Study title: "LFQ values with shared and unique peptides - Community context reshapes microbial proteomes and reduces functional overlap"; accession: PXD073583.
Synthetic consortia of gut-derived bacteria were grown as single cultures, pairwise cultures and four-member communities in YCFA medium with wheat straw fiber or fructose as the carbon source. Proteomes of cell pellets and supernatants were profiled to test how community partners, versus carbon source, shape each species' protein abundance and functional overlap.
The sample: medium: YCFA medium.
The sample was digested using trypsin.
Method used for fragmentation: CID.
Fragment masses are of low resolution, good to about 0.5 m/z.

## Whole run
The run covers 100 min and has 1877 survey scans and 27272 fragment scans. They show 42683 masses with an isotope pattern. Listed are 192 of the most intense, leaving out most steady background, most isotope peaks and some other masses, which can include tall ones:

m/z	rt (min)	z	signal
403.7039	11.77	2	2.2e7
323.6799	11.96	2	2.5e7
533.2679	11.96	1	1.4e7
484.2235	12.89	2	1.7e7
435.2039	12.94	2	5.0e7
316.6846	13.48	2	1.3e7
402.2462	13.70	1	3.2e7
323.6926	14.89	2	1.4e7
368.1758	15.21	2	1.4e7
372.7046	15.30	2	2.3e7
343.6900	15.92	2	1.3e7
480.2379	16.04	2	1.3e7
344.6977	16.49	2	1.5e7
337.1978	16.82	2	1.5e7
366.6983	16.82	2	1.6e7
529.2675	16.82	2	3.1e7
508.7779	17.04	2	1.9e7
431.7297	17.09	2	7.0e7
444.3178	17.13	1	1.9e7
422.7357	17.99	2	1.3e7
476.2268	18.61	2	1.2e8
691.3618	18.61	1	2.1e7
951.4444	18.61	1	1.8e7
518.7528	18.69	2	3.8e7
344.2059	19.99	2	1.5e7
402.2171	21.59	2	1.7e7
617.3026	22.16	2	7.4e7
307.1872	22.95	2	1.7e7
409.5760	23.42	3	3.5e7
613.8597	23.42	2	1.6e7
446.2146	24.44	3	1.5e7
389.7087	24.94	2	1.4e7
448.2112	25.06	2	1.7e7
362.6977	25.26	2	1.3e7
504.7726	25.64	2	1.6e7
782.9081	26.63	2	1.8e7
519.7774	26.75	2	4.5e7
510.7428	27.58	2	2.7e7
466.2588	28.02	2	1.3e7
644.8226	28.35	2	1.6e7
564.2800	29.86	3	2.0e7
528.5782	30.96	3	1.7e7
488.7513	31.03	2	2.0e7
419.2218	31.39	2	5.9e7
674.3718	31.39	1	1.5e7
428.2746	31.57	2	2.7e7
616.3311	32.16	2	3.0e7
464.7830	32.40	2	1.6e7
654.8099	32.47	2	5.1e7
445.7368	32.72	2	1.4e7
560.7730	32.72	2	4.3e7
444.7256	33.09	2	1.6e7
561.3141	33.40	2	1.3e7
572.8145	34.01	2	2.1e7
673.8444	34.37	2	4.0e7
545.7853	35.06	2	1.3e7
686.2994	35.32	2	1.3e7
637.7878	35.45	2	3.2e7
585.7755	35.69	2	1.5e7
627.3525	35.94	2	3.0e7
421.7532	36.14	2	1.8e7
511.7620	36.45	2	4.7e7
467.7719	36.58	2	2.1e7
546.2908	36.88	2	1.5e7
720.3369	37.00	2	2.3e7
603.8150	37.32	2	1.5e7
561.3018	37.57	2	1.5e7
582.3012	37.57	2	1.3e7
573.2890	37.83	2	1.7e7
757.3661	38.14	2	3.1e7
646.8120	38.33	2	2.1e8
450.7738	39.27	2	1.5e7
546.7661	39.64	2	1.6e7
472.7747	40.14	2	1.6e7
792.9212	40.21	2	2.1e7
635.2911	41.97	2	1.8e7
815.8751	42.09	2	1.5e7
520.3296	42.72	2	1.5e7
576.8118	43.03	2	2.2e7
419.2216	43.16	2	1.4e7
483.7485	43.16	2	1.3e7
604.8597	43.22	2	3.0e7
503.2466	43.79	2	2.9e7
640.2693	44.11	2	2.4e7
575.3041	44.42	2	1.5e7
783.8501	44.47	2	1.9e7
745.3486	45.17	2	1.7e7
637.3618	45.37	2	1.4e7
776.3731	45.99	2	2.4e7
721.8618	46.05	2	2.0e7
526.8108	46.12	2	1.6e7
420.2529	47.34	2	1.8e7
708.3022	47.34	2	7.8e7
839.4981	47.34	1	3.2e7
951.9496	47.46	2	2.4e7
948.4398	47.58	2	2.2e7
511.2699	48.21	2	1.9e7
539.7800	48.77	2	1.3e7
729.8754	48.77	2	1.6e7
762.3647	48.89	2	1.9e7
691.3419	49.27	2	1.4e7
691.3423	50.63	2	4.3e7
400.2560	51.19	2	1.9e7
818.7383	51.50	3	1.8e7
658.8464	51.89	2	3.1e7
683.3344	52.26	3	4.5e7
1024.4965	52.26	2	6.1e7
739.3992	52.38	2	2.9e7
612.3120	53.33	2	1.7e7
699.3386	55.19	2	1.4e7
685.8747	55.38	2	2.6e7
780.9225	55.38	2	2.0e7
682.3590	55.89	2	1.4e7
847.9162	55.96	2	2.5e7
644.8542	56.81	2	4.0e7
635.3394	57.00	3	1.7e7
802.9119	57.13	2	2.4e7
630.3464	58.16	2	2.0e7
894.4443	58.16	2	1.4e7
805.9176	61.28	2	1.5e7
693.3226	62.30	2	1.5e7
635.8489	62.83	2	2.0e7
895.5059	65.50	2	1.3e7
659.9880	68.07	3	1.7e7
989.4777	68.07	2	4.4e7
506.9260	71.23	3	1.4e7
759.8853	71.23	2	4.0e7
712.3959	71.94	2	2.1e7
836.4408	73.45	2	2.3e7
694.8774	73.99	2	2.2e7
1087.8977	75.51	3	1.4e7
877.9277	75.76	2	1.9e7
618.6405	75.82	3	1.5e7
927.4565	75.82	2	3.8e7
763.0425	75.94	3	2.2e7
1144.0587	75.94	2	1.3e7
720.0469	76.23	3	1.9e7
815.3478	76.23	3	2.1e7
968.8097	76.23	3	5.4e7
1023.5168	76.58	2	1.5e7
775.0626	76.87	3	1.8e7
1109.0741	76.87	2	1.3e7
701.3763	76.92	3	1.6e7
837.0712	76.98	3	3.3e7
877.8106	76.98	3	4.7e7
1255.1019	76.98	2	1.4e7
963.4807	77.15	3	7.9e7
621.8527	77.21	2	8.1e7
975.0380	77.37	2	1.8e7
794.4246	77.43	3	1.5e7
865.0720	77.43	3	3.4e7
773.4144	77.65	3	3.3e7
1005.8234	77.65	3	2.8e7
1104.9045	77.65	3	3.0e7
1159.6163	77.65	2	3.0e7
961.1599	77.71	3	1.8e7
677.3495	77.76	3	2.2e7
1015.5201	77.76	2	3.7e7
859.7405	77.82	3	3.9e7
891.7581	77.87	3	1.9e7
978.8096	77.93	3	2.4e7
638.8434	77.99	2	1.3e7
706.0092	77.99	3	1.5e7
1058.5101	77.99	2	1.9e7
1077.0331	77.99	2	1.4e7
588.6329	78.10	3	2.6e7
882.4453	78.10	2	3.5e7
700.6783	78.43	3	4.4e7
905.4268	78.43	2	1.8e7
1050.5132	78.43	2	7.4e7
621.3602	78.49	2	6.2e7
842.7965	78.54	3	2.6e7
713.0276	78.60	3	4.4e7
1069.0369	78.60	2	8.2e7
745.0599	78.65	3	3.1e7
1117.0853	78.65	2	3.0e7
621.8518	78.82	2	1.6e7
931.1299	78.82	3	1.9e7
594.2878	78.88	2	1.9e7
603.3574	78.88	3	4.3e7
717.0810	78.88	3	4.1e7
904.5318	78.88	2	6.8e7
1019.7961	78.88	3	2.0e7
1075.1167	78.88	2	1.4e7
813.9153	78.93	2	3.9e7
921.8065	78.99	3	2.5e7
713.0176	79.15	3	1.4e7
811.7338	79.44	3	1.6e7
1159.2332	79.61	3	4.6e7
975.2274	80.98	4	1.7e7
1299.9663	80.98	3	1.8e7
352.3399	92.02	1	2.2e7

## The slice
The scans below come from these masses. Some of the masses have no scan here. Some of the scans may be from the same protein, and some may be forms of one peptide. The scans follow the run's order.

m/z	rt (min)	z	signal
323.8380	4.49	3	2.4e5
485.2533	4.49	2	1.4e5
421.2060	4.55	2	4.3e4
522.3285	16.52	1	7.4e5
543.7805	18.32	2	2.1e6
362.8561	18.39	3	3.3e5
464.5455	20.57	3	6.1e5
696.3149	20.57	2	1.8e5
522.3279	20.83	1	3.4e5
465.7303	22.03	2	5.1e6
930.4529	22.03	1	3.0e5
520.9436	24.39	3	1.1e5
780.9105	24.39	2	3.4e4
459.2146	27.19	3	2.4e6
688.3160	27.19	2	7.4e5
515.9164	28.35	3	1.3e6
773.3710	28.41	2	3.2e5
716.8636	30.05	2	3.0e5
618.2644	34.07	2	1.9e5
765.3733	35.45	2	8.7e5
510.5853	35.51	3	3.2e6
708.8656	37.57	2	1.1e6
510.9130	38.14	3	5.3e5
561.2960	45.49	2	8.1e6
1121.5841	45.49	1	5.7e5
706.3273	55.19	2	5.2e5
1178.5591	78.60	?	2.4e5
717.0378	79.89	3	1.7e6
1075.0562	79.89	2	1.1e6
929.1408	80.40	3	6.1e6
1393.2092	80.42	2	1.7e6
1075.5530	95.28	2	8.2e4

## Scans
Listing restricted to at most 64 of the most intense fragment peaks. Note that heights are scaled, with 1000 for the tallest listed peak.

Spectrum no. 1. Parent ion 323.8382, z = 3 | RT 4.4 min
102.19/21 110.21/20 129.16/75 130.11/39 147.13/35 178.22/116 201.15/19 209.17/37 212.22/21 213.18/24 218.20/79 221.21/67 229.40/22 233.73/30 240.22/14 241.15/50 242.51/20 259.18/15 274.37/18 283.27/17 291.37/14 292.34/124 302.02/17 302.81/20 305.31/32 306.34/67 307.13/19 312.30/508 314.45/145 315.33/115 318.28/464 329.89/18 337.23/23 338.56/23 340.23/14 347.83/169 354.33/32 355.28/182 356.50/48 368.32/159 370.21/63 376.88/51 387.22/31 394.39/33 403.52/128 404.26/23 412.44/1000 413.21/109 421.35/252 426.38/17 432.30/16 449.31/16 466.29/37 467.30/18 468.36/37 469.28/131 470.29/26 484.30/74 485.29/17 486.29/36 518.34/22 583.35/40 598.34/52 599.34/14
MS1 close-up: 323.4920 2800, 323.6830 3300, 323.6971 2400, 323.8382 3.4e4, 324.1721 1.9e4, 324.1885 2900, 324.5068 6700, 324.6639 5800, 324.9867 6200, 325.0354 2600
Rank 1: KEEVEHAK, probability 99%
From: Glutamate synthase (NADPH/NADH) small chain (SAMN02745229_00054, A0A1M5PPK3, Butyrivibrio fibrisolvens)
Marked peaks:
ion	m/z
immonium H	110.21
y1	147.13
y3 2+	178.22
y2	218.20
y5 2+	292.34
prec-H2O 3+	318.28
y6-H2O 2+	347.83
y3	355.28
b3	387.22
b7-H2O 2+	403.52
b7 2+	412.44
y7 2+	421.35
b4-NH3	469.28
b4-NH3 13C	470.29
y4	484.30
y4 13C	485.29
b4	486.29
y5	583.35

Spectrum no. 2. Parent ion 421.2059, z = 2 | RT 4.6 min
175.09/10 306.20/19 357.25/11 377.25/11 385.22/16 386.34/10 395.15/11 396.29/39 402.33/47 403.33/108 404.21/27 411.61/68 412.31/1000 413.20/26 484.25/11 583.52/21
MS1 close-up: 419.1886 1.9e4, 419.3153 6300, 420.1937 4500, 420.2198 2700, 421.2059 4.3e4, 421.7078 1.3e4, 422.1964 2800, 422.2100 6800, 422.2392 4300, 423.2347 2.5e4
Rank 1: EEVEHAK, probability 90%
From: Glutamate synthase (NADPH/NADH) small chain (SAMN02745229_00054, A0A1M5PPK3, Butyrivibrio fibrisolvens)
Marked peaks:
ion	m/z
prec-H2O 2+	412.31
y5	583.52

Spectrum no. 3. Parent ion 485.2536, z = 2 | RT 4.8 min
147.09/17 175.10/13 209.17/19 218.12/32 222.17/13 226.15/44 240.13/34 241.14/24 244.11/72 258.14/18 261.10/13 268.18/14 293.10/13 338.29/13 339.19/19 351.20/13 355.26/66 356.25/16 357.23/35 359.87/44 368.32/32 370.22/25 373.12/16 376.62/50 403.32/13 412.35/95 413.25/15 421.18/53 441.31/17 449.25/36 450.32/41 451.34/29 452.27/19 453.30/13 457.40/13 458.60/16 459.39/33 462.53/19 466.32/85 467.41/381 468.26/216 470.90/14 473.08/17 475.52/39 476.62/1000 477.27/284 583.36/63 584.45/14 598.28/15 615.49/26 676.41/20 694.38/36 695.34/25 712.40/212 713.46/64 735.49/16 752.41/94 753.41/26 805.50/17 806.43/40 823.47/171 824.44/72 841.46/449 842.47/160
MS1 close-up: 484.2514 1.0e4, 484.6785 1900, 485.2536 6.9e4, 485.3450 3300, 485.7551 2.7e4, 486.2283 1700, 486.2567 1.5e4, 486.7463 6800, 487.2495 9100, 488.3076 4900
The same neutral mass as scan 1, in a different charge state and at about the same time. Shared peaks include that scan's y2, y3 and y5.
Rank 1: KEEVEHAK, probability 99%
From: Glutamate synthase (NADPH/NADH) small chain (SAMN02745229_00054, A0A1M5PPK3, Butyrivibrio fibrisolvens)
Marked peaks:
ion	m/z
y2	218.12
b2-H2O	240.13
y3	355.26
y3 13C	356.25
b3-NH3	370.22
b7 2+ or y7-H2O 2+	412.35
y4-H2O	466.32
prec-H2O 2+	476.62
y5	583.36
y5 13C	584.45
b5	615.49
y6-H2O	694.38
y6	712.40
y6 13C	713.46
b6	752.41
b6 13C	753.41
b7-NH3	806.43
b7	823.47
y7	841.46
y7 13C	842.47

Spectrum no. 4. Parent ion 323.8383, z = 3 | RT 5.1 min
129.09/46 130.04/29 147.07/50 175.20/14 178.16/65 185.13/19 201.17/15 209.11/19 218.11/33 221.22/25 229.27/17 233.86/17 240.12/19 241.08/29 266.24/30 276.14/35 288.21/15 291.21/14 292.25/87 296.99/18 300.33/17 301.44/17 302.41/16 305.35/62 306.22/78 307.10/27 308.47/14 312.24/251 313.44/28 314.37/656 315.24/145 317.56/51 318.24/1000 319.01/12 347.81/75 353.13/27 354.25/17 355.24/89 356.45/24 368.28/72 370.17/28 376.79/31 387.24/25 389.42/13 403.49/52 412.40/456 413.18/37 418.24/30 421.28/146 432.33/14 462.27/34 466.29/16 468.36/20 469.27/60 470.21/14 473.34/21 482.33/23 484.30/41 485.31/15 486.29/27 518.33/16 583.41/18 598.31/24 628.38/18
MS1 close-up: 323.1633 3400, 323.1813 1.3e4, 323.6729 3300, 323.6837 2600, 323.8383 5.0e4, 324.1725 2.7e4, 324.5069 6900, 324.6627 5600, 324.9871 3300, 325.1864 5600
Same precursor as scan 1. Shared peaks include scan 1's b4, b7 2+, y1, y2, y3, y4, y5 2+ and y7 2+.
Rank 1: KEEVEHAK, probability 99%
From: Glutamate synthase (NADPH/NADH) small chain (SAMN02745229_00054, A0A1M5PPK3, Butyrivibrio fibrisolvens)
Marked peaks:
ion	m/z
y1	147.07
y2	218.11
y5 2+	292.25
prec-H2O 3+	318.24
y3	355.24
b3-NH3	370.17
b6 2+	376.79
b3	387.24
b7 2+	412.40
y7 2+	421.28
y4	484.30
y4 13C	485.31
b4	486.29

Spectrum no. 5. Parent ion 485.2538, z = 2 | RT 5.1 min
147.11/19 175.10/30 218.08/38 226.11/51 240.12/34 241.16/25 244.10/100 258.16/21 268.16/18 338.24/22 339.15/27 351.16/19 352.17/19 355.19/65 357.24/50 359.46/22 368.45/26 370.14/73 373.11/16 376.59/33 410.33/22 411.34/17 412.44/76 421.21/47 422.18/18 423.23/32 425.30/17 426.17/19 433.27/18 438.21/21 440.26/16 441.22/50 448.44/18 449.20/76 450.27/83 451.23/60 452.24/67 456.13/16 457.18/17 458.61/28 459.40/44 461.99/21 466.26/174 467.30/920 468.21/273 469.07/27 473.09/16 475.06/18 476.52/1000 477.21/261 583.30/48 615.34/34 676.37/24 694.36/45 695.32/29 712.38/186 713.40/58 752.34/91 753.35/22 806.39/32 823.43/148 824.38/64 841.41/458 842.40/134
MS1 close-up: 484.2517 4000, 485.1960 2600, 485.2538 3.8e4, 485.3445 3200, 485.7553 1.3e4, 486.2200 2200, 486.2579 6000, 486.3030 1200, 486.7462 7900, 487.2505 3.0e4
The same neutral mass as scan 4, at another charge and at about the same time. Shared peaks include that scan's y1, y2, y3 and y7 2+.
Rank 1: KEEVEHAK, probability 99%
From: Glutamate synthase (NADPH/NADH) small chain (SAMN02745229_00054, A0A1M5PPK3, Butyrivibrio fibrisolvens)
Marked peaks:
ion	m/z
y1	147.11
y2	218.08
b2-H2O	240.12
b4 2+	244.10
b2	258.16
y3-NH3	338.24
y3	355.19
b3-NH3	370.14
y7 2+	421.21
y4-H2O	466.26
y4-NH3	467.30
prec-H2O 2+	476.52
prec-NH3 2+	477.21
y5	583.30
b5	615.34
y6-H2O	694.36
y6	712.38
y6 13C	713.40
b6	752.34
b6 13C	753.35
b7-NH3	806.39
b7	823.43
y7	841.41
y7 13C	842.40

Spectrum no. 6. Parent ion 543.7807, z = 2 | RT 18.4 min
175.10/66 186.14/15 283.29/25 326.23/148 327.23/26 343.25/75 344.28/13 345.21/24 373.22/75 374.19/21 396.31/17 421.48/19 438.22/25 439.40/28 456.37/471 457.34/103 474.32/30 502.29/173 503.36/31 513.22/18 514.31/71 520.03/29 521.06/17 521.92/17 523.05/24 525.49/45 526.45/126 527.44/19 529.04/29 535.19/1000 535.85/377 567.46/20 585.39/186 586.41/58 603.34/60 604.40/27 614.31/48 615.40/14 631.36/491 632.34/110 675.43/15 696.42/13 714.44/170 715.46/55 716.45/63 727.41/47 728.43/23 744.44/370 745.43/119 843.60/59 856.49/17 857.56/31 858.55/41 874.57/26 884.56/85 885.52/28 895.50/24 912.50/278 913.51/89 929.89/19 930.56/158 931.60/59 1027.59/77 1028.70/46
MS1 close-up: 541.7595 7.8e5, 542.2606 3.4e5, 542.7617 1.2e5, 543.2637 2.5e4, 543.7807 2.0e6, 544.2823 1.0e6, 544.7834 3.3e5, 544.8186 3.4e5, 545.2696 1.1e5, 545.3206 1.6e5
Rank 1: RSEEELPAR, probability 99%
From: Glutamate synthase (NADPH/NADH) small chain (SAMN02745229_00054, A0A1M5PPK3, Butyrivibrio fibrisolvens)
Marked peaks:
ion	m/z
y1	175.10
y3-NH3	326.23
y3	343.25
a3	345.21
b3	373.22
b3 13C	374.19
y4-NH3	439.40
y4	456.37
y4 13C	457.34
a4	474.32
b4	502.29
b4 13C	503.36
prec-H2O 2+	535.19
y5	585.39
y5 13C	586.41
a5	603.34
b5-NH3	614.31
b5-NH3 13C	615.40
b5	631.36
b5 13C	632.34
y6-H2O	696.42
y6	714.44
y6 13C	715.46
a6	716.45
b6-NH3	727.41
b6-NH3 13C	728.43
b6	744.44
b6 13C	745.43
y7	843.60
a8	884.56
b8-NH3	895.50
b8	912.50
y8	930.56
y8 13C	931.60

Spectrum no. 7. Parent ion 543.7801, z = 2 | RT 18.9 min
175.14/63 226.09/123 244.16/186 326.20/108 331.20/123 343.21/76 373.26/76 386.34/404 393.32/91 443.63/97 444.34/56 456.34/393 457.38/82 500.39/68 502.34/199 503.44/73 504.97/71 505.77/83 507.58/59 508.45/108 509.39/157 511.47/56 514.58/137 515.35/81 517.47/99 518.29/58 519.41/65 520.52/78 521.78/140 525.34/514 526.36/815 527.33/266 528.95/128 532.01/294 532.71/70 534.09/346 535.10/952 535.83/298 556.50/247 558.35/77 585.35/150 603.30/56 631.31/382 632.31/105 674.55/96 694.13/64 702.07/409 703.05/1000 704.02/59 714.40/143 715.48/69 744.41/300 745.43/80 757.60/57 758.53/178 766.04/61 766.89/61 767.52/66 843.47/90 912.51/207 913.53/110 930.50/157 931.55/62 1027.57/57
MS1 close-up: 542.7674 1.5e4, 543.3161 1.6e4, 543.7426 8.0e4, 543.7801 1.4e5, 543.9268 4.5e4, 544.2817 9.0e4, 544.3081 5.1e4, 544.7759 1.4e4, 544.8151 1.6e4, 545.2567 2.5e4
The same precursor as scan 6 and at about the same time. The peaks in common include that scan's b8, y1, y3, y4, y5, y6, y7 and y8.
Rank 1: RSEEELPAR, probability 99%
From: Glutamate synthase (NADPH/NADH) small chain (SAMN02745229_00054, A0A1M5PPK3, Butyrivibrio fibrisolvens)
Marked peaks:
ion	m/z
y1	175.14
b2-H2O	226.09
b2	244.16
y3-NH3	326.20
y3	343.21
b3	373.26
y4	456.34
y4 13C	457.38
b4	502.34
b4 13C	503.44
prec-H2O 2+	535.10
y5	585.35
a5	603.30
b5	631.31
b5 13C	632.31
y6	714.40
y6 13C	715.48
b6	744.41
b6 13C	745.43
y7	843.47
b8	912.51
b8 13C	913.53
y8	930.50
y8 13C	931.55

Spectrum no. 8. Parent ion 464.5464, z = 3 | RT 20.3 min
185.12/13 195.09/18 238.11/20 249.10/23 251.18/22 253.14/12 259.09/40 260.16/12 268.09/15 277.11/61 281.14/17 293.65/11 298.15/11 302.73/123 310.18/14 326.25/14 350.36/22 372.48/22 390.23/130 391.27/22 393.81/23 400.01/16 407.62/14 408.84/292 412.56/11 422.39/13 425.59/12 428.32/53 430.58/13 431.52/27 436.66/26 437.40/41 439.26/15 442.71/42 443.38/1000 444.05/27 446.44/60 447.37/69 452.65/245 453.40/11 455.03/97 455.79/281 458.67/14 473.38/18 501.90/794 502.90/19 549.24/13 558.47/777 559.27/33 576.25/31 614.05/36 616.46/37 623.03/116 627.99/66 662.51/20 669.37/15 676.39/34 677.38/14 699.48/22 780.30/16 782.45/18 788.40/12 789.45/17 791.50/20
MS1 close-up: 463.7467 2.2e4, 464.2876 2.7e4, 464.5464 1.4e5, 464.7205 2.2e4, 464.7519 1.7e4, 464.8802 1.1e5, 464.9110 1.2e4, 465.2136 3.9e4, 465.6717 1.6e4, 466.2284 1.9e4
Rank 1: M[Oxidation]ELGEPDESGRR, probability 99%
From: Glutamate synthase (NADPH/NADH) small chain (SAMN02745229_00054, A0A1M5PPK3, Butyrivibrio fibrisolvens)
Marked peaks:
ion	m/z
a2	249.10
b2-H2O	259.09
b2	277.11
y5 2+	302.73
b3	390.23
b3 13C	391.27
y7 2+	408.84
b4	447.37
y9 2+	501.90
y10 2+	558.47
b5	576.25
y11 2+	623.03

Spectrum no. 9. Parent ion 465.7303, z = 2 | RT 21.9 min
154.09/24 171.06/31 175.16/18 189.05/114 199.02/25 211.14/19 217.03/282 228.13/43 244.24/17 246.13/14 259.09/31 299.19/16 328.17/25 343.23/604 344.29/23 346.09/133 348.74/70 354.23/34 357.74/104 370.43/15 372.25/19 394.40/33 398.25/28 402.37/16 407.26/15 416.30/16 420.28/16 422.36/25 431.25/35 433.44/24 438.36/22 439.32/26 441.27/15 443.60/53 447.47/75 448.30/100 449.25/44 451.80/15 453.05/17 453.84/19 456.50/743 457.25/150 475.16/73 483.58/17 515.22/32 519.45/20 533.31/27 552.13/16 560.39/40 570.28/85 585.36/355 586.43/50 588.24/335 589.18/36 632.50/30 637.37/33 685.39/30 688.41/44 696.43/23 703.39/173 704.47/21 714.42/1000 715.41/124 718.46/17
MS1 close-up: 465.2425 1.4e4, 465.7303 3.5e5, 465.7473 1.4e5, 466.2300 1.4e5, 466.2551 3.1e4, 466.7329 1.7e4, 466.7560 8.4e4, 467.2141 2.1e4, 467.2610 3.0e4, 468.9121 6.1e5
Relative to scan 7, this peptide measures about 156.10 Da lighter. Recurring here: that scan's y1, y3, y5 and y6. Shifted by that mass: scan 7's b3 to 217.03 (b2 here), b4 to 346.09 (b3 here), b5 to 475.16 (b4 here), b6 to 588.24 (b5 here).
Rank 1: SEEELPAR, probability 99%
From: Glutamate synthase (NADPH/NADH) small chain (SAMN02745229_00054, A0A1M5PPK3, Butyrivibrio fibrisolvens)
Marked peaks:
ion	m/z
y1	175.16
a2	189.05
b2-H2O	199.02
b2	217.03
y2-H2O	228.13
b3-H2O	328.17
y3	343.23
b3	346.09
y6 2+	357.74
y4-NH3	439.32
prec-H2O 2+	456.50
b4	475.16
b5-H2O	570.28
y5	585.36
y5 13C	586.43
b5	588.24
b5 13C	589.18
b6	685.39
y6-H2O	696.43
y6	714.42
y6 13C	715.41

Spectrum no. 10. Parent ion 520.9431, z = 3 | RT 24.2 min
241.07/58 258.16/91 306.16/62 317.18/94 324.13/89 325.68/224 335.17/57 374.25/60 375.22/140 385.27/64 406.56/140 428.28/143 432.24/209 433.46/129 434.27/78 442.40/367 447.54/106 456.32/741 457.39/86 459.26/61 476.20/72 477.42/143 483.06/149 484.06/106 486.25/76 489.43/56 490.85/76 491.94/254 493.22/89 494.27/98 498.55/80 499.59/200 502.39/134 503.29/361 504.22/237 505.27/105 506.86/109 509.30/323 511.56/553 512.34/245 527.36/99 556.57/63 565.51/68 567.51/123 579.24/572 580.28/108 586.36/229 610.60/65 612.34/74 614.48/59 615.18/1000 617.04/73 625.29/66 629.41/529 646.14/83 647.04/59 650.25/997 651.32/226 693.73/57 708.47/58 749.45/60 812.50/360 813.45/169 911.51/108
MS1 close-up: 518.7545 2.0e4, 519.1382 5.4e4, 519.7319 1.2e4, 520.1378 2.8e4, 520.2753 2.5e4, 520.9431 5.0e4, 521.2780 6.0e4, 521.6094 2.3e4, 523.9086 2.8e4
Rank 1: KTVVVGGGNVAM[Oxidation]DAAR, probability 99%
From: Glutamate synthase (NADPH/NADH) small chain (SAMN02745229_00054, A0A1M5PPK3, Butyrivibrio fibrisolvens)
Marked peaks:
ion	m/z
y3	317.18
y6 2+	325.68
y7 2+	375.22
b4	428.28
y4	432.24
b10 2+	456.32
y10 2+	489.43
b11 2+	491.94
b5-H2O	509.30
b5	527.36
b12 2+	565.51
y12 2+	567.51
y5	579.24
y5 13C	580.28
y13 2+	617.04
y6	650.25
y6 13C	651.32
y7	749.45
b9	812.50
b9 13C	813.45
b10	911.51

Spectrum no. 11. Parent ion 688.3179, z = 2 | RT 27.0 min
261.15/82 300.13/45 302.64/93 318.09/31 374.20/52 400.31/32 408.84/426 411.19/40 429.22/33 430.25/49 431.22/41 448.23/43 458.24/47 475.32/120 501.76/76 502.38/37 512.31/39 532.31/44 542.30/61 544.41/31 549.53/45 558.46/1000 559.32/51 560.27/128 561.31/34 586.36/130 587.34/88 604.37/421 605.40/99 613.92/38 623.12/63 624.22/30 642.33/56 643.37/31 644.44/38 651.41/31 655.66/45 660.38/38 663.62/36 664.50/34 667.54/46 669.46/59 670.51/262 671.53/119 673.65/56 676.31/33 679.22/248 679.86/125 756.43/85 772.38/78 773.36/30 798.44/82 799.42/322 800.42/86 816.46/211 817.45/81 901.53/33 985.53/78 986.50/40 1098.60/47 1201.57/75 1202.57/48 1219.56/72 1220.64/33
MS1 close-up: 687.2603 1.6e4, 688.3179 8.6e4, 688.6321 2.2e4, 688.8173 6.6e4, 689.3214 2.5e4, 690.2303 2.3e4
Against scan 8, the neutral mass is about 16.00 Da lighter. The peaks in common include scan 8's y7 2+, y9 2+ and y10 2+. Moved by the same mass: scan 8's b2 to 261.15, b3 to 374.20, b4 to 431.22, b5 to 560.27.
Rank 1: MELGEPDESGRR, probability 99%
From: Glutamate synthase (NADPH/NADH) small chain (SAMN02745229_00054, A0A1M5PPK3, Butyrivibrio fibrisolvens)
Marked peaks:
ion	m/z
b2	261.15
b3	374.20
y7 2+	408.84
b4	431.22
y4-NH3	458.24
y4	475.32
y9 2+	501.76
a5	532.31
b5-H2O	542.30
y10 2+	558.46
b5	560.27
b5 13C	561.31
y5-H2O	586.36
y5	604.37
y5 13C	605.40
prec-H2O 2+	679.22
b7	772.38
b7 13C	773.36
y7-H2O	798.44
y7-NH3	799.42
y7-NH3 13C	800.42
y7	816.46
y7 13C	817.45
b8	901.53
y9-NH3	985.53
y9-NH3 13C	986.50
y10-NH3	1098.60
b11	1201.57
b11 13C	1202.57

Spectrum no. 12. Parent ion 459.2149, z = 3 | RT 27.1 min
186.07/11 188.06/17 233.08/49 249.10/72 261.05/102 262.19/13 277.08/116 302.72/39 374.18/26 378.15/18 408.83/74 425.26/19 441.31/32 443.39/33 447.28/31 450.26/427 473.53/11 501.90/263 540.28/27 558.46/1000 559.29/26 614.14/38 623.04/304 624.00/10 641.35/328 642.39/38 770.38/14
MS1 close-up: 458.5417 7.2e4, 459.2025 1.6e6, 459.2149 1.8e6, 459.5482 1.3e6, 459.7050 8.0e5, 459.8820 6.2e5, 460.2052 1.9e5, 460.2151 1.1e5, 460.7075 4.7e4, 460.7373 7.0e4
The same neutral mass as scan 11, in a different charge state and at about the same time. Recurring here: that scan's b2, b3, y7 2+, y9 2+ and y10 2+.
Rank 1: MELGEPDESGRR, probability 99%
From: Glutamate synthase (NADPH/NADH) small chain (SAMN02745229_00054, A0A1M5PPK3, Butyrivibrio fibrisolvens)
Marked peaks:
ion	m/z
a2	233.08
b2	261.05
y5 2+	302.72
b3	374.18
y7 2+	408.83
y9 2+	501.90
y10 2+	558.46
y11 2+	623.04

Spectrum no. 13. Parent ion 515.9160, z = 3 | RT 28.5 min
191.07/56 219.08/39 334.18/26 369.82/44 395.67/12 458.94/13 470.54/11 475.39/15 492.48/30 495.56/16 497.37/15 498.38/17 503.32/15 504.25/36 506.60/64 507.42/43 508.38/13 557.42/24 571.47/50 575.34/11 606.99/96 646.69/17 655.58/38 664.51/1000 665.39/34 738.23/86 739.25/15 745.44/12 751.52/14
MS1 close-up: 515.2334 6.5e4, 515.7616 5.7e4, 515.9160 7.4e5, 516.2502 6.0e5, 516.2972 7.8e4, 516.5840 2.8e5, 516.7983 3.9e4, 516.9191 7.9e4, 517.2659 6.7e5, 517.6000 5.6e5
Rank 1: AFDANSTTPIM[Oxidation]HPK, probability 90%
From: Glutamate synthase (NADPH/NADH) small chain (SAMN02745229_00054, A0A1M5PPK3, Butyrivibrio fibrisolvens)
Marked peaks:
ion	m/z
b2	219.08
b3	334.18
y6 2+	369.82
y13 3+	492.48
y10 2+	571.47
y11 2+	606.99
y12 2+	664.51
y6 or y13 2+	738.23

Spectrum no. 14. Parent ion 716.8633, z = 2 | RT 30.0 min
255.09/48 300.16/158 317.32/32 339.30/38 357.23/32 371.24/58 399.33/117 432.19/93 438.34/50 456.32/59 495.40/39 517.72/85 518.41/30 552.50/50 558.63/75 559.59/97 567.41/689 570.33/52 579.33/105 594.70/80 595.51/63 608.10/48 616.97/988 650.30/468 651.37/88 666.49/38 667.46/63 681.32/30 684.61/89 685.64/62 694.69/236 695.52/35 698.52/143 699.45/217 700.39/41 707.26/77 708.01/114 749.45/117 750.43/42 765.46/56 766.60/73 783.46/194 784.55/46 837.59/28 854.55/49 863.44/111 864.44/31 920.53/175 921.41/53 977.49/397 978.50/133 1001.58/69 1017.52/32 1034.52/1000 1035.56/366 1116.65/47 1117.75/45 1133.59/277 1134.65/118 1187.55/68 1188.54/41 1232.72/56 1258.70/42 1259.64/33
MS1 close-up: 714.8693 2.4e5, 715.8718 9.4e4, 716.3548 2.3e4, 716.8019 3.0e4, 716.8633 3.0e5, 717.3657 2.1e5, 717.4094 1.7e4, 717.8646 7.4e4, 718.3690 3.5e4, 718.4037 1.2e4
Compared with scan 10, this peptide measures about 128.10 Da lighter. Shared peaks include that scan's y3, y4, y5, y6, y7, y12 2+ and y13 2+. Moved by the same mass: scan 10's b4 to 300.16 (b3 here), b5 to 399.33 (b4 here), b9 to 684.61 (b8 here), b10 to 783.46 (b9 here).
Rank 1: TVVVGGGNVAM[Oxidation]DAAR, probability 99%
From: Glutamate synthase (NADPH/NADH) small chain (SAMN02745229_00054, A0A1M5PPK3, Butyrivibrio fibrisolvens)
Marked peaks:
ion	m/z
b3	300.16
y3	317.32
a4	371.24
b4	399.33
y4	432.19
b5-H2O	438.34
b5	456.32
b6-H2O	495.40
y11 2+	517.72
b7-H2O	552.50
y12 2+	567.41
b7	570.33
y5	579.33
y13 2+	616.97
y6	650.30
y6 13C	651.37
b8-NH3	667.46
b8	684.61
prec-H2O 2+	708.01
y7	749.45
y7 13C	750.43
b9-H2O	765.46
b9-NH3	766.60
b9	783.46
b9 13C	784.55
b10-NH3	837.59
b10	854.55
y8	863.44
y8 13C	864.44
y9	920.53
y9 13C	921.41
y10	977.49
y10 13C	978.50
b11	1001.58
y11-NH3	1017.52
y11	1034.52
y11 13C	1035.56
y12	1133.59
y12 13C	1134.65
b13	1187.55
b13 13C	1188.54
y13	1232.72
b14	1258.70
b14 13C	1259.64

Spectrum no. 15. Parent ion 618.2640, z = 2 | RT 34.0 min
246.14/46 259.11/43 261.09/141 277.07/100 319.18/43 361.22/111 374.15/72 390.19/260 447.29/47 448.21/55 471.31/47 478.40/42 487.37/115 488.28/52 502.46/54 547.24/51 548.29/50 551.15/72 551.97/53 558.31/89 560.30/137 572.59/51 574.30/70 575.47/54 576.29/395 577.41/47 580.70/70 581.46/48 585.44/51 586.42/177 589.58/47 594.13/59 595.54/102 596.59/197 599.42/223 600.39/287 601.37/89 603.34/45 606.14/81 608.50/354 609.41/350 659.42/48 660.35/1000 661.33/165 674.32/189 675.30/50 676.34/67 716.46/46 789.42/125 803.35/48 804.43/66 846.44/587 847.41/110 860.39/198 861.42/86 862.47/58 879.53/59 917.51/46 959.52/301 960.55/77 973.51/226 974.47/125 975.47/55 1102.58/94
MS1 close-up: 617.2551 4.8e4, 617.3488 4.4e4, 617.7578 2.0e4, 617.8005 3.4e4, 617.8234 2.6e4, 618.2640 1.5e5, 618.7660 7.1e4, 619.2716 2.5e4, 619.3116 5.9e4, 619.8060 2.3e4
Against scan 8, the neutral mass is about 156.10 Da lighter. Recurring here: that scan's b2, b3, b4 and b5.
Rank 1: M[Oxidation]ELGEPDESGR, probability 99%
From: Glutamate synthase (NADPH/NADH) small chain (SAMN02745229_00054, A0A1M5PPK3, Butyrivibrio fibrisolvens)
Marked peaks:
ion	m/z
b2-H2O	259.11
b2	277.07
y3	319.18
b3	390.19
b4	447.29
y4	448.21
b5-H2O	558.31
b5	576.29
b5 13C	577.41
y6	660.35
y6 13C	661.33
y7	789.42
y8	846.44
y8 13C	847.41
b8	917.51
y9	959.52
y9 13C	960.55

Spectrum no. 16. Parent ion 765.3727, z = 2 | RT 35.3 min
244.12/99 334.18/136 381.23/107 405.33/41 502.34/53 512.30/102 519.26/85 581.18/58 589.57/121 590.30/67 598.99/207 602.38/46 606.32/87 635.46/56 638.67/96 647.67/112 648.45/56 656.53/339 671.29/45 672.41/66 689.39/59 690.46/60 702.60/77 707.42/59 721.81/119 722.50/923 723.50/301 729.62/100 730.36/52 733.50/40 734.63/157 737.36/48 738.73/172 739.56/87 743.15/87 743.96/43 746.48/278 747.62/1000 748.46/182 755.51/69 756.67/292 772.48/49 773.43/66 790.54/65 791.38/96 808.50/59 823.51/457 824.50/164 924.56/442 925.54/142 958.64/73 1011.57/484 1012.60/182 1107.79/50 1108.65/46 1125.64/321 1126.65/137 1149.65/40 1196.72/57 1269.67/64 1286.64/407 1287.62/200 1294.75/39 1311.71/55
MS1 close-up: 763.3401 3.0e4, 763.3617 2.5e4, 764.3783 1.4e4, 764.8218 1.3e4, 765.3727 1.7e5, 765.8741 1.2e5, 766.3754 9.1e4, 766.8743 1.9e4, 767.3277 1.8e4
Relative to scan 13, this peptide measures about 16.00 Da lighter. Shared peaks include scan 13's b3. Shifted by that mass, divided by the ion's charge: that scan's y11 2+ to 598.99, y12 2+ to 656.53.
Rank 1: AFDANSTTPIMHPK, probability 99%
From: Glutamate synthase (NADPH/NADH) small chain (SAMN02745229_00054, A0A1M5PPK3, Butyrivibrio fibrisolvens)
Marked peaks:
ion	m/z
y2	244.12
b3	334.18
y3	381.23
b4	405.33
b5-NH3	502.34
y4	512.30
b5	519.26
y11 2+	598.99
b6	606.32
y12 2+	656.53
b7-H2O	689.39
b7-NH3	690.46
b7	707.42
y6	722.50
y6 13C	723.50
prec-H2O 2+	756.67
b8-NH3	791.38
b8	808.50
y7	823.51
y7 13C	824.50
y8	924.56
y8 13C	925.54
y9	1011.57
y9 13C	1012.60
y10	1125.64
y10 13C	1126.65
b11	1149.65
y11	1196.72
b12-NH3	1269.67
b12	1286.64
b12 13C	1287.62
y12-NH3	1294.75
y12	1311.71

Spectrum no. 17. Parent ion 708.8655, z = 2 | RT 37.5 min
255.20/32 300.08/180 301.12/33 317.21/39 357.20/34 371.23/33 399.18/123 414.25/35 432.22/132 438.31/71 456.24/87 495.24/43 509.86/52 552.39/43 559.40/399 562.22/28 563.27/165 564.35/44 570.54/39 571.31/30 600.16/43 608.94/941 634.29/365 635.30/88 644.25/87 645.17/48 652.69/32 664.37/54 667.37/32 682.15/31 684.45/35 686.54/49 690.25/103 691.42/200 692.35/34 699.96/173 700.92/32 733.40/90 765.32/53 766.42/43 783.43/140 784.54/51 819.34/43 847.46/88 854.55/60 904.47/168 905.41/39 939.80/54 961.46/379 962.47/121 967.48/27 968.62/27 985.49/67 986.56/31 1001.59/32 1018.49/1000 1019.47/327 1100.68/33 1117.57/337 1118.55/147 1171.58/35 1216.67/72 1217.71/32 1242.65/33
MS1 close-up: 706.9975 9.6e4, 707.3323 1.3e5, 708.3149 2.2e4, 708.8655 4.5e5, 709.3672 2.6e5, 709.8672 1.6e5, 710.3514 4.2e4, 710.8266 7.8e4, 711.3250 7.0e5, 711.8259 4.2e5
Relative to scan 14, this peptide measures about 16.00 Da lighter. Shared peaks include that scan's b4, b5, b8, b9, b10, y3 and y4. Moved by the same mass: scan 14's b11 to 985.49, b13 to 1171.58, b14 to 1242.65, y5 to 563.27, y6 to 634.29.
Rank 1: TVVVGGGNVAMDAAR, probability 99%
From: Glutamate synthase (NADPH/NADH) small chain (SAMN02745229_00054, A0A1M5PPK3, Butyrivibrio fibrisolvens)
Marked peaks:
ion	m/z
b3 or y3-NH3	300.08
y3	317.21
a4	371.23
b4	399.18
y4-H2O	414.25
y4	432.22
b5-H2O	438.31
b5	456.24
b6-H2O	495.24
y11 2+	509.86
b7-H2O	552.39
y12 2+	559.40
y5	563.27
y5 13C	564.35
y13 2+	608.94
y6	634.29
y6 13C	635.30
b8-NH3	667.37
b8	684.45
prec-H2O 2+	699.96
y7	733.40
b9	783.43
b9 13C	784.54
y8	847.46
b10	854.55
y9	904.47
y9 13C	905.41
y10	961.46
y10 13C	962.47
b11-H2O	967.48
b11	985.49
b11 13C	986.56
y11	1018.49
y11 13C	1019.47
b12	1100.68
y12	1117.57
y12 13C	1118.55
b13	1171.58
y13	1216.67
y13 13C	1217.71
b14	1242.65

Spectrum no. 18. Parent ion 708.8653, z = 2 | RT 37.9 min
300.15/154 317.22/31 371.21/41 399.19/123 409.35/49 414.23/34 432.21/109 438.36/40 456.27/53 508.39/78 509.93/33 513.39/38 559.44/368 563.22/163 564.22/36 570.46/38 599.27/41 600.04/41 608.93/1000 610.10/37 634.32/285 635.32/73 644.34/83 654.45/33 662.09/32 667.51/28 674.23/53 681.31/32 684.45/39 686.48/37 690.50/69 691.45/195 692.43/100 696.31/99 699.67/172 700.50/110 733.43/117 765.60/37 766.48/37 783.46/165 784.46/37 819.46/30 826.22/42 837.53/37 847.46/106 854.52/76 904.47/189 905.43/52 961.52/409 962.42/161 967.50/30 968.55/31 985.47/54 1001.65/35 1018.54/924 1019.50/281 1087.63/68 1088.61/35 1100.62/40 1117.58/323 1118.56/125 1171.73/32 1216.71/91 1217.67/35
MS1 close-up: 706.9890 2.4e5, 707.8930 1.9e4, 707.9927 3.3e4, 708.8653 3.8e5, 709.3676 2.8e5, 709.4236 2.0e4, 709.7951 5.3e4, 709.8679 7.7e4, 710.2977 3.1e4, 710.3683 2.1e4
The same precursor as scan 17 and at about the same time. Shared peaks include scan 17's y9, y10, y11, y11 2+, y12, y12 2+, y13 and y13 2+.
Rank 1: TVVVGGGNVAMDAAR, probability 99%
From: Glutamate synthase (NADPH/NADH) small chain (SAMN02745229_00054, A0A1M5PPK3, Butyrivibrio fibrisolvens)
Marked peaks:
ion	m/z
b3	300.15
y3	317.22
a4	371.21
b4	399.19
y4-H2O	414.23
y4	432.21
b5-H2O	438.36
b5	456.27
y11 2+	509.93
b6	513.39
y12 2+	559.44
y5	563.22
y5 13C	564.22
b7	570.46
y13 2+	608.93
y6	634.32
y6 13C	635.32
b8	684.45
prec-H2O 2+	699.67
y7	733.43
b9-H2O	765.60
b9	783.46
b9 13C	784.46
b10-NH3	837.53
y8	847.46
b10	854.52
y9	904.47
y9 13C	905.43
y10	961.52
y10 13C	962.42
b11-H2O	967.50
b11-NH3	968.55
b11	985.47
y11	1018.54
y11 13C	1019.50
b12	1100.62
y12	1117.58
y12 13C	1118.56
b13	1171.73
y13	1216.71
y13 13C	1217.67

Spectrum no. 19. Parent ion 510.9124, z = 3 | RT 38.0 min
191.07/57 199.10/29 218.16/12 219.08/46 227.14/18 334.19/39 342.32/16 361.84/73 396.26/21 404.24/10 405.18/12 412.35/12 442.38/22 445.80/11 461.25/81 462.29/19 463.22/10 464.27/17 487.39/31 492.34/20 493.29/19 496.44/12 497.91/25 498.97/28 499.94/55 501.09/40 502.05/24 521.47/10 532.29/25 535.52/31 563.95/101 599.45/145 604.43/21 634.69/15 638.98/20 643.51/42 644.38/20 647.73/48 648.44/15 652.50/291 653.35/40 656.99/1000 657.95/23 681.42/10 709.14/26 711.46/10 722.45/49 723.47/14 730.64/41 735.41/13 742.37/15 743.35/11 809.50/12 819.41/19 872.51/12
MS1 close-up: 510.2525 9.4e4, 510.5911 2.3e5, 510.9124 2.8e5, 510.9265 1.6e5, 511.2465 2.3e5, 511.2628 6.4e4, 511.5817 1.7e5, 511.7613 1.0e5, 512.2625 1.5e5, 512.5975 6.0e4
Against scan 16, this peptide measures about 0.98 Da heavier. Shared peaks include that scan's b3, y6, y11 2+ and y12 2+.
Rank 1: AFDAN[Deamidated]STTPIMHPK, probability 80%
From: Glutamate synthase (NADPH/NADH) small chain (SAMN02745229_00054, A0A1M5PPK3, Butyrivibrio fibrisolvens), if the peptide is right
Marked peaks:
ion	m/z
b2	219.08
b3	334.19
y6 2+	361.84
b8-H2O 2+	396.26
y10 2+	563.95
y11 2+	599.45
y12 2+	656.99
y6	722.45
y6 13C	723.47
y13 2+	730.64

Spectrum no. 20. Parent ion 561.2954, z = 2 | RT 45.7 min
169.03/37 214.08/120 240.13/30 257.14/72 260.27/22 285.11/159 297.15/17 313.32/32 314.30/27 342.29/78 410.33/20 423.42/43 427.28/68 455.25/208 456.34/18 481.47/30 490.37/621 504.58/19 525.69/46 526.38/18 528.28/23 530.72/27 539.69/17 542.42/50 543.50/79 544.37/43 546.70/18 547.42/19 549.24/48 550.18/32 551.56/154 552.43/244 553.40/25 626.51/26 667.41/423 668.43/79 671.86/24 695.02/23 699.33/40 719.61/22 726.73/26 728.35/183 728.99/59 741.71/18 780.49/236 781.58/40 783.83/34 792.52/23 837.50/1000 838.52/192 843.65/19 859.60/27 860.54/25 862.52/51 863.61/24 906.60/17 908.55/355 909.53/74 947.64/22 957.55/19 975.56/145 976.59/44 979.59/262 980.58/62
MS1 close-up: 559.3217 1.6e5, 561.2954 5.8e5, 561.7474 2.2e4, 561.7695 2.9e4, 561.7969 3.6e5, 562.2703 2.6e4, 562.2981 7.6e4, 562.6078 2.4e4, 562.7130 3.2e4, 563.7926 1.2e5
Rank 1: AAAAGIDEYLK, probability 99%
From: Glutamate synthase (NADPH/NADH) small chain (SAMN02745229_00054, A0A1M5PPK3, Butyrivibrio fibrisolvens)
Marked peaks:
ion	m/z
b3	214.08
a4	257.14
y2	260.27
b4	285.11
b5	342.29
y3	423.42
b6	455.25
b6 13C	456.34
y9 2+	490.37
y5	667.41
y5 13C	668.43
b8	699.33
y6	780.49
y6 13C	781.58
y7	837.50
y7 13C	838.52
b9	862.52
b9 13C	863.61
y8	908.55
y8 13C	909.53
b10-H2O	957.55
b10	975.56
b10 13C	976.59
y9	979.59
y9 13C	980.58

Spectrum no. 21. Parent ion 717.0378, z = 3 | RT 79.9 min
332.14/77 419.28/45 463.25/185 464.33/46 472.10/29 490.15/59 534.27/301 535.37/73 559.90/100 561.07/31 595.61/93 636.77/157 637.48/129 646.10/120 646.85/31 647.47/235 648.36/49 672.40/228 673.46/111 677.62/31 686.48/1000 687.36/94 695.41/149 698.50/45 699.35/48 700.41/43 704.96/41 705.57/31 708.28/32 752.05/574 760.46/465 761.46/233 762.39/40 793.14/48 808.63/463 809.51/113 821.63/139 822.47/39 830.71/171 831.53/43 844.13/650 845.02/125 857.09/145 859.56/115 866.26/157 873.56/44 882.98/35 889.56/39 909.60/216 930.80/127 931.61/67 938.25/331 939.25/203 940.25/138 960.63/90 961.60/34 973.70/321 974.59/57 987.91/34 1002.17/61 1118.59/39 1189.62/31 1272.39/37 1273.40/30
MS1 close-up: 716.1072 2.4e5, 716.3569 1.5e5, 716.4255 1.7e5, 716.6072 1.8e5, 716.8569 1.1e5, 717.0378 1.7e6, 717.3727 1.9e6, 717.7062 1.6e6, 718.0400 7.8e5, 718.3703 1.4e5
Rank 1: N[Deamidated]GVFAGGDAVTGAATVILAMGAGK, probability 90%
From: Glutamate synthase (NADPH/NADH) small chain (SAMN02745229_00054, A0A1M5PPK3, Butyrivibrio fibrisolvens)
Marked peaks:
ion	m/z
y4	332.14
b4	419.28
y5	463.25
y5 13C	464.33
b5	490.15
y6	534.27
y6 13C	535.37
b13 2+	559.90
b14 2+	595.61
b15-H2O 2+	636.77
b15 2+	646.10
y7	647.47
y7 13C	648.36
b16-H2O 2+	686.48
b16 2+	695.41
b17 2+	752.05
y8	760.46
y8 13C	761.46
b18 2+	808.63
y19-H2O 2+	821.63
y19 2+	830.71
b19 2+	844.13
y20-H2O 2+	857.09
y9	859.56
y20 2+	866.26
b10	889.56
b20 2+	909.60
b21 2+	938.25
y10	960.63
y10 13C	961.60
b22 2+	973.70
b23 2+	1002.17
b13	1118.59
b14	1189.62

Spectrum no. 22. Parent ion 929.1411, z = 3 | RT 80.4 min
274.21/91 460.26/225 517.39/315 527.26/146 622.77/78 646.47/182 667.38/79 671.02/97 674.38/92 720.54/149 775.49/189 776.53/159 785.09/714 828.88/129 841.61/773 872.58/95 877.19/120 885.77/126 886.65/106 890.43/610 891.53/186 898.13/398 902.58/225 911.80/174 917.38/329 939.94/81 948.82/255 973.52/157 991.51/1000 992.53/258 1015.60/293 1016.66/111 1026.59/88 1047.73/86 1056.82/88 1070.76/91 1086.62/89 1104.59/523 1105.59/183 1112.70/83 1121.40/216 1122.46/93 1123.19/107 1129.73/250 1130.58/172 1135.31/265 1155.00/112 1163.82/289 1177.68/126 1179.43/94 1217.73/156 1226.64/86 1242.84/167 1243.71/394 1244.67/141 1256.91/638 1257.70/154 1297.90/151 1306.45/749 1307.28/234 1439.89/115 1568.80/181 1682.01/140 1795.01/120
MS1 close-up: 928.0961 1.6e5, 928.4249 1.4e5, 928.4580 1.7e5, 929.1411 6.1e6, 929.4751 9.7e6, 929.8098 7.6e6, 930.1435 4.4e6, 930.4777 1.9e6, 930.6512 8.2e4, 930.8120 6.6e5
Rank 1: QEGVIFDLLNNPVEILTDEEGWVR, probability 99%
From: Glutamate synthase (NADPH/NADH) small chain (SAMN02745229_00054, A0A1M5PPK3, Butyrivibrio fibrisolvens)
Marked peaks:
ion	m/z
y2	274.21
y3	460.26
y4	517.39
b5	527.26
b11 2+	622.77
y5 or a6	646.47
b12 2+	671.02
b6	674.38
b13 2+	720.54
y6	775.49
b14 2+	785.09
y14 2+	828.88
b15 2+	841.61
y15-H2O 2+	877.19
y7	890.43
y7 13C	891.53
b16 2+	898.13
b8	902.58
b17 2+	948.82
y8-H2O	973.52
y8	991.51
y8 13C	992.53
b9	1015.60
b9 13C	1016.66
y18-H2O 2+	1047.73
y18 2+	1056.82
b19 2+	1070.76
y9-H2O	1086.62
y9	1104.59
y9 13C	1105.59
b10-NH3	1112.70
b10	1129.73
b10 13C	1130.58
b20 2+	1135.31
b21 2+	1163.82
y20-H2O 2+	1177.68
y10	1217.73
b11-NH3	1226.64
b11	1243.71
b11 13C	1244.67
b22 2+	1256.91
b23 2+	1306.45
b13	1439.89
b14	1568.80
b15	1682.01
b16	1795.01

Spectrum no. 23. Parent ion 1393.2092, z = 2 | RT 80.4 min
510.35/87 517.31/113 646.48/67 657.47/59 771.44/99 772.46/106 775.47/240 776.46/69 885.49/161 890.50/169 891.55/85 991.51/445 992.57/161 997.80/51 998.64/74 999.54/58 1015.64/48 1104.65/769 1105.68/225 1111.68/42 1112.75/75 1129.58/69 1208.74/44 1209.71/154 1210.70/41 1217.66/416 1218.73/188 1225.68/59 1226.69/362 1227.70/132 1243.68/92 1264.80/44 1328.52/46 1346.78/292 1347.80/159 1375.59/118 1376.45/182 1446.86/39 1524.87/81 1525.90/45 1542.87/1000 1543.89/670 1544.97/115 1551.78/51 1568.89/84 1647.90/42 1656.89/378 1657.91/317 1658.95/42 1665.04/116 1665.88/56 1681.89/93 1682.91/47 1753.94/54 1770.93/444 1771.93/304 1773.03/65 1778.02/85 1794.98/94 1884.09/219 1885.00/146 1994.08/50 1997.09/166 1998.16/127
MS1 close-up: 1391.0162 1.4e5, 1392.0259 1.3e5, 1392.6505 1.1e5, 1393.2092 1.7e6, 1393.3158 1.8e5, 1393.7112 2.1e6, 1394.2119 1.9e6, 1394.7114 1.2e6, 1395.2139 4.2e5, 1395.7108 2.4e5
Same neutral mass as scan 22, in a different charge state and at about the same time. Recurring here: that scan's b15, b16, y4, y6, y7, y8, y9 and y10.
Rank 1: QEGVIFDLLNNPVEILTDEEGWVR, probability 99%
From: Glutamate synthase (NADPH/NADH) small chain (SAMN02745229_00054, A0A1M5PPK3, Butyrivibrio fibrisolvens)
Marked peaks:
ion	m/z
b5-NH3	510.35
y4	517.31
b6-NH3	657.47
b7-H2O	771.44
b7-NH3	772.46
y6	775.47
y6 13C	776.46
b8-NH3	885.49
y7	890.50
y7 13C	891.55
y8	991.51
y8 13C	992.57
b9-NH3	998.64
b9-NH3 13C	999.54
b9	1015.64
y9	1104.65
y9 13C	1105.68
b10-H2O	1111.68
b10-NH3	1112.75
b10	1129.58
y10	1217.66
y10 13C	1218.73
b11-H2O	1225.68
b11-NH3	1226.69
b11-NH3 13C	1227.70
b11	1243.68
y22 2+	1264.80
y11	1346.78
y11 13C	1347.80
y13-H2O	1524.87
y13	1542.87
y13 13C	1543.89
b14-NH3	1551.78
b14	1568.89
y14	1656.89
y14 13C	1657.91
b15	1681.89
b15 13C	1682.91
y15-NH3	1753.94
y15	1770.93
y15 13C	1771.93
b16-NH3	1778.02
b16	1794.98
y16	1884.09
y16 13C	1885.00
b18-NH3	1994.08
y17	1997.09
y17 13C	1998.16

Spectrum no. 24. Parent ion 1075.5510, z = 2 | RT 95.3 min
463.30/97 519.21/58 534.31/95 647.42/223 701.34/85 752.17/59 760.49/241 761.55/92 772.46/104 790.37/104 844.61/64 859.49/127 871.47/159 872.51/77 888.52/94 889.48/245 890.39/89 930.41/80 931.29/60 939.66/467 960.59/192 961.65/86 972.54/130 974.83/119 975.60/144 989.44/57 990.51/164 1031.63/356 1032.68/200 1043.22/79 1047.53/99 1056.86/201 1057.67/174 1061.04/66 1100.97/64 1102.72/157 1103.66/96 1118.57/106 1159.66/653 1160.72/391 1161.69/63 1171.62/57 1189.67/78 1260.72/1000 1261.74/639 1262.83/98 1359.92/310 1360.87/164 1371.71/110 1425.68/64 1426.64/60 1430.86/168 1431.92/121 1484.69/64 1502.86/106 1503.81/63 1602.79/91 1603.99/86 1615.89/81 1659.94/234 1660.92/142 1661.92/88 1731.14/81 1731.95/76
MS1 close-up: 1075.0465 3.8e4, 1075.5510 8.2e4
Rank 1: N[Deamidated]GVFAGGDAVTGAATVILAMGAGK as its M+1 isotope, probability 90%
From: Glutamate synthase (NADPH/NADH) small chain (SAMN02745229_00054, A0A1M5PPK3, Butyrivibrio fibrisolvens)
Marked peaks:
ion	m/z
y5	463.30
a6	519.21
y6	534.31
y7	647.42
b8-H2O	701.34
y8	760.49
y8 13C	761.55
b9-H2O	772.46
b9	790.37
y9	859.49
b10-H2O	871.47
b10	889.48
b10 13C	890.39
y21 2+	939.66
y10	960.59
y10 13C	961.65
b11-H2O	972.54
b11	990.51
y11	1031.63
y11 13C	1032.68
b12	1047.53
y12	1102.72
y12 13C	1103.66
b13	1118.57
y13	1159.66
y13 13C	1160.72
b14-H2O	1171.62
b14	1189.67
y14	1260.72
y14 13C	1261.74
y15	1359.92
y15 13C	1360.87
b16-H2O	1371.71
y16	1430.86
y16 13C	1431.92
b17-H2O	1484.69
b17	1502.86
b17 13C	1503.81
y18	1602.79
b18	1615.89
y19	1659.94
y19 13C	1660.92

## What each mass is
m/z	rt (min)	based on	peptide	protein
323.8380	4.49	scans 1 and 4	KEEVEHAK	Glutamate synthase (NADPH/NADH) small chain (A0A1M5PPK3)
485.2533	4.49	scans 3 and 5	KEEVEHAK	Glutamate synthase (NADPH/NADH) small chain (A0A1M5PPK3)
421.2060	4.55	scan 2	EEVEHAK	Glutamate synthase (NADPH/NADH) small chain (A0A1M5PPK3)
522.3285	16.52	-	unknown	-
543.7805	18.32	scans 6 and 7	RSEEELPAR	Glutamate synthase (NADPH/NADH) small chain (A0A1M5PPK3)
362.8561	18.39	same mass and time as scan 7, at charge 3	RSEEELPAR	Glutamate synthase (NADPH/NADH) small chain (A0A1M5PPK3)
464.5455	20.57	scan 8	M[Oxidation]ELGEPDESGRR	Glutamate synthase (NADPH/NADH) small chain (A0A1M5PPK3)
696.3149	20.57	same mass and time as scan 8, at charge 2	M[Oxidation]ELGEPDESGRR	Glutamate synthase (NADPH/NADH) small chain (A0A1M5PPK3)
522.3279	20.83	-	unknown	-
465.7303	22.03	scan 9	SEEELPAR	Glutamate synthase (NADPH/NADH) small chain (A0A1M5PPK3)
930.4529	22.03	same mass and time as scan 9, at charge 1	SEEELPAR	Glutamate synthase (NADPH/NADH) small chain (A0A1M5PPK3)
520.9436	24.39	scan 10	KTVVVGGGNVAM[Oxidation]DAAR	Glutamate synthase (NADPH/NADH) small chain (A0A1M5PPK3)
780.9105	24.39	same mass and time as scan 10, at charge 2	KTVVVGGGNVAM[Oxidation]DAAR	Glutamate synthase (NADPH/NADH) small chain (A0A1M5PPK3)
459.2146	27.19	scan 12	MELGEPDESGRR	Glutamate synthase (NADPH/NADH) small chain (A0A1M5PPK3)
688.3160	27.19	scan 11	MELGEPDESGRR	Glutamate synthase (NADPH/NADH) small chain (A0A1M5PPK3)
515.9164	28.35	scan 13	AFDANSTTPIM[Oxidation]HPK	Glutamate synthase (NADPH/NADH) small chain (A0A1M5PPK3)
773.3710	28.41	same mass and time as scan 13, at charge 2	AFDANSTTPIM[Oxidation]HPK	Glutamate synthase (NADPH/NADH) small chain (A0A1M5PPK3)
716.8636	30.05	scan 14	TVVVGGGNVAM[Oxidation]DAAR	Glutamate synthase (NADPH/NADH) small chain (A0A1M5PPK3)
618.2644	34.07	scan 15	M[Oxidation]ELGEPDESGR	Glutamate synthase (NADPH/NADH) small chain (A0A1M5PPK3)
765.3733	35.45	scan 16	AFDANSTTPIMHPK	Glutamate synthase (NADPH/NADH) small chain (A0A1M5PPK3)
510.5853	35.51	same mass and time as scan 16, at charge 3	AFDANSTTPIMHPK	Glutamate synthase (NADPH/NADH) small chain (A0A1M5PPK3)
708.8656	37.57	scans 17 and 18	TVVVGGGNVAMDAAR	Glutamate synthase (NADPH/NADH) small chain (A0A1M5PPK3)
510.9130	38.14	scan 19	AFDAN[Deamidated]STTPIMHPK (uncertain)	Glutamate synthase (NADPH/NADH) small chain (A0A1M5PPK3), if the peptide is right
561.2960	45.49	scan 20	AAAAGIDEYLK	Glutamate synthase (NADPH/NADH) small chain (A0A1M5PPK3)
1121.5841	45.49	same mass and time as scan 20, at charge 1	AAAAGIDEYLK	Glutamate synthase (NADPH/NADH) small chain (A0A1M5PPK3)
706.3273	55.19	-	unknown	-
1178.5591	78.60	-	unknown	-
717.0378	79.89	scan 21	N[Deamidated]GVFAGGDAVTGAATVILAMGAGK	Glutamate synthase (NADPH/NADH) small chain (A0A1M5PPK3)
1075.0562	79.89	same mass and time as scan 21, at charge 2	N[Deamidated]GVFAGGDAVTGAATVILAMGAGK	Glutamate synthase (NADPH/NADH) small chain (A0A1M5PPK3)
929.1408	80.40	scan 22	QEGVIFDLLNNPVEILTDEEGWVR	Glutamate synthase (NADPH/NADH) small chain (A0A1M5PPK3)
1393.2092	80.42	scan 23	QEGVIFDLLNNPVEILTDEEGWVR	Glutamate synthase (NADPH/NADH) small chain (A0A1M5PPK3)
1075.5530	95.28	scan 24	N[Deamidated]GVFAGGDAVTGAATVILAMGAGK as its M+1 isotope	Glutamate synthase (NADPH/NADH) small chain (A0A1M5PPK3)

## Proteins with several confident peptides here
- Scans 1, 2, 3, 4, 5, 6, 7, 8, 9, 10, 11, 12, 13, 14, 15, 16, 17, 18, 20, 21, 22, 23 and 24: 12 peptides of Glutamate synthase (NADPH/NADH) small chain (SAMN02745229_00054, A0A1M5PPK3, Butyrivibrio fibrisolvens). These scans cover residues 271-300, 315-355, 362-373 and 429-463 of its 466 residues. Scan 19 may belong here too.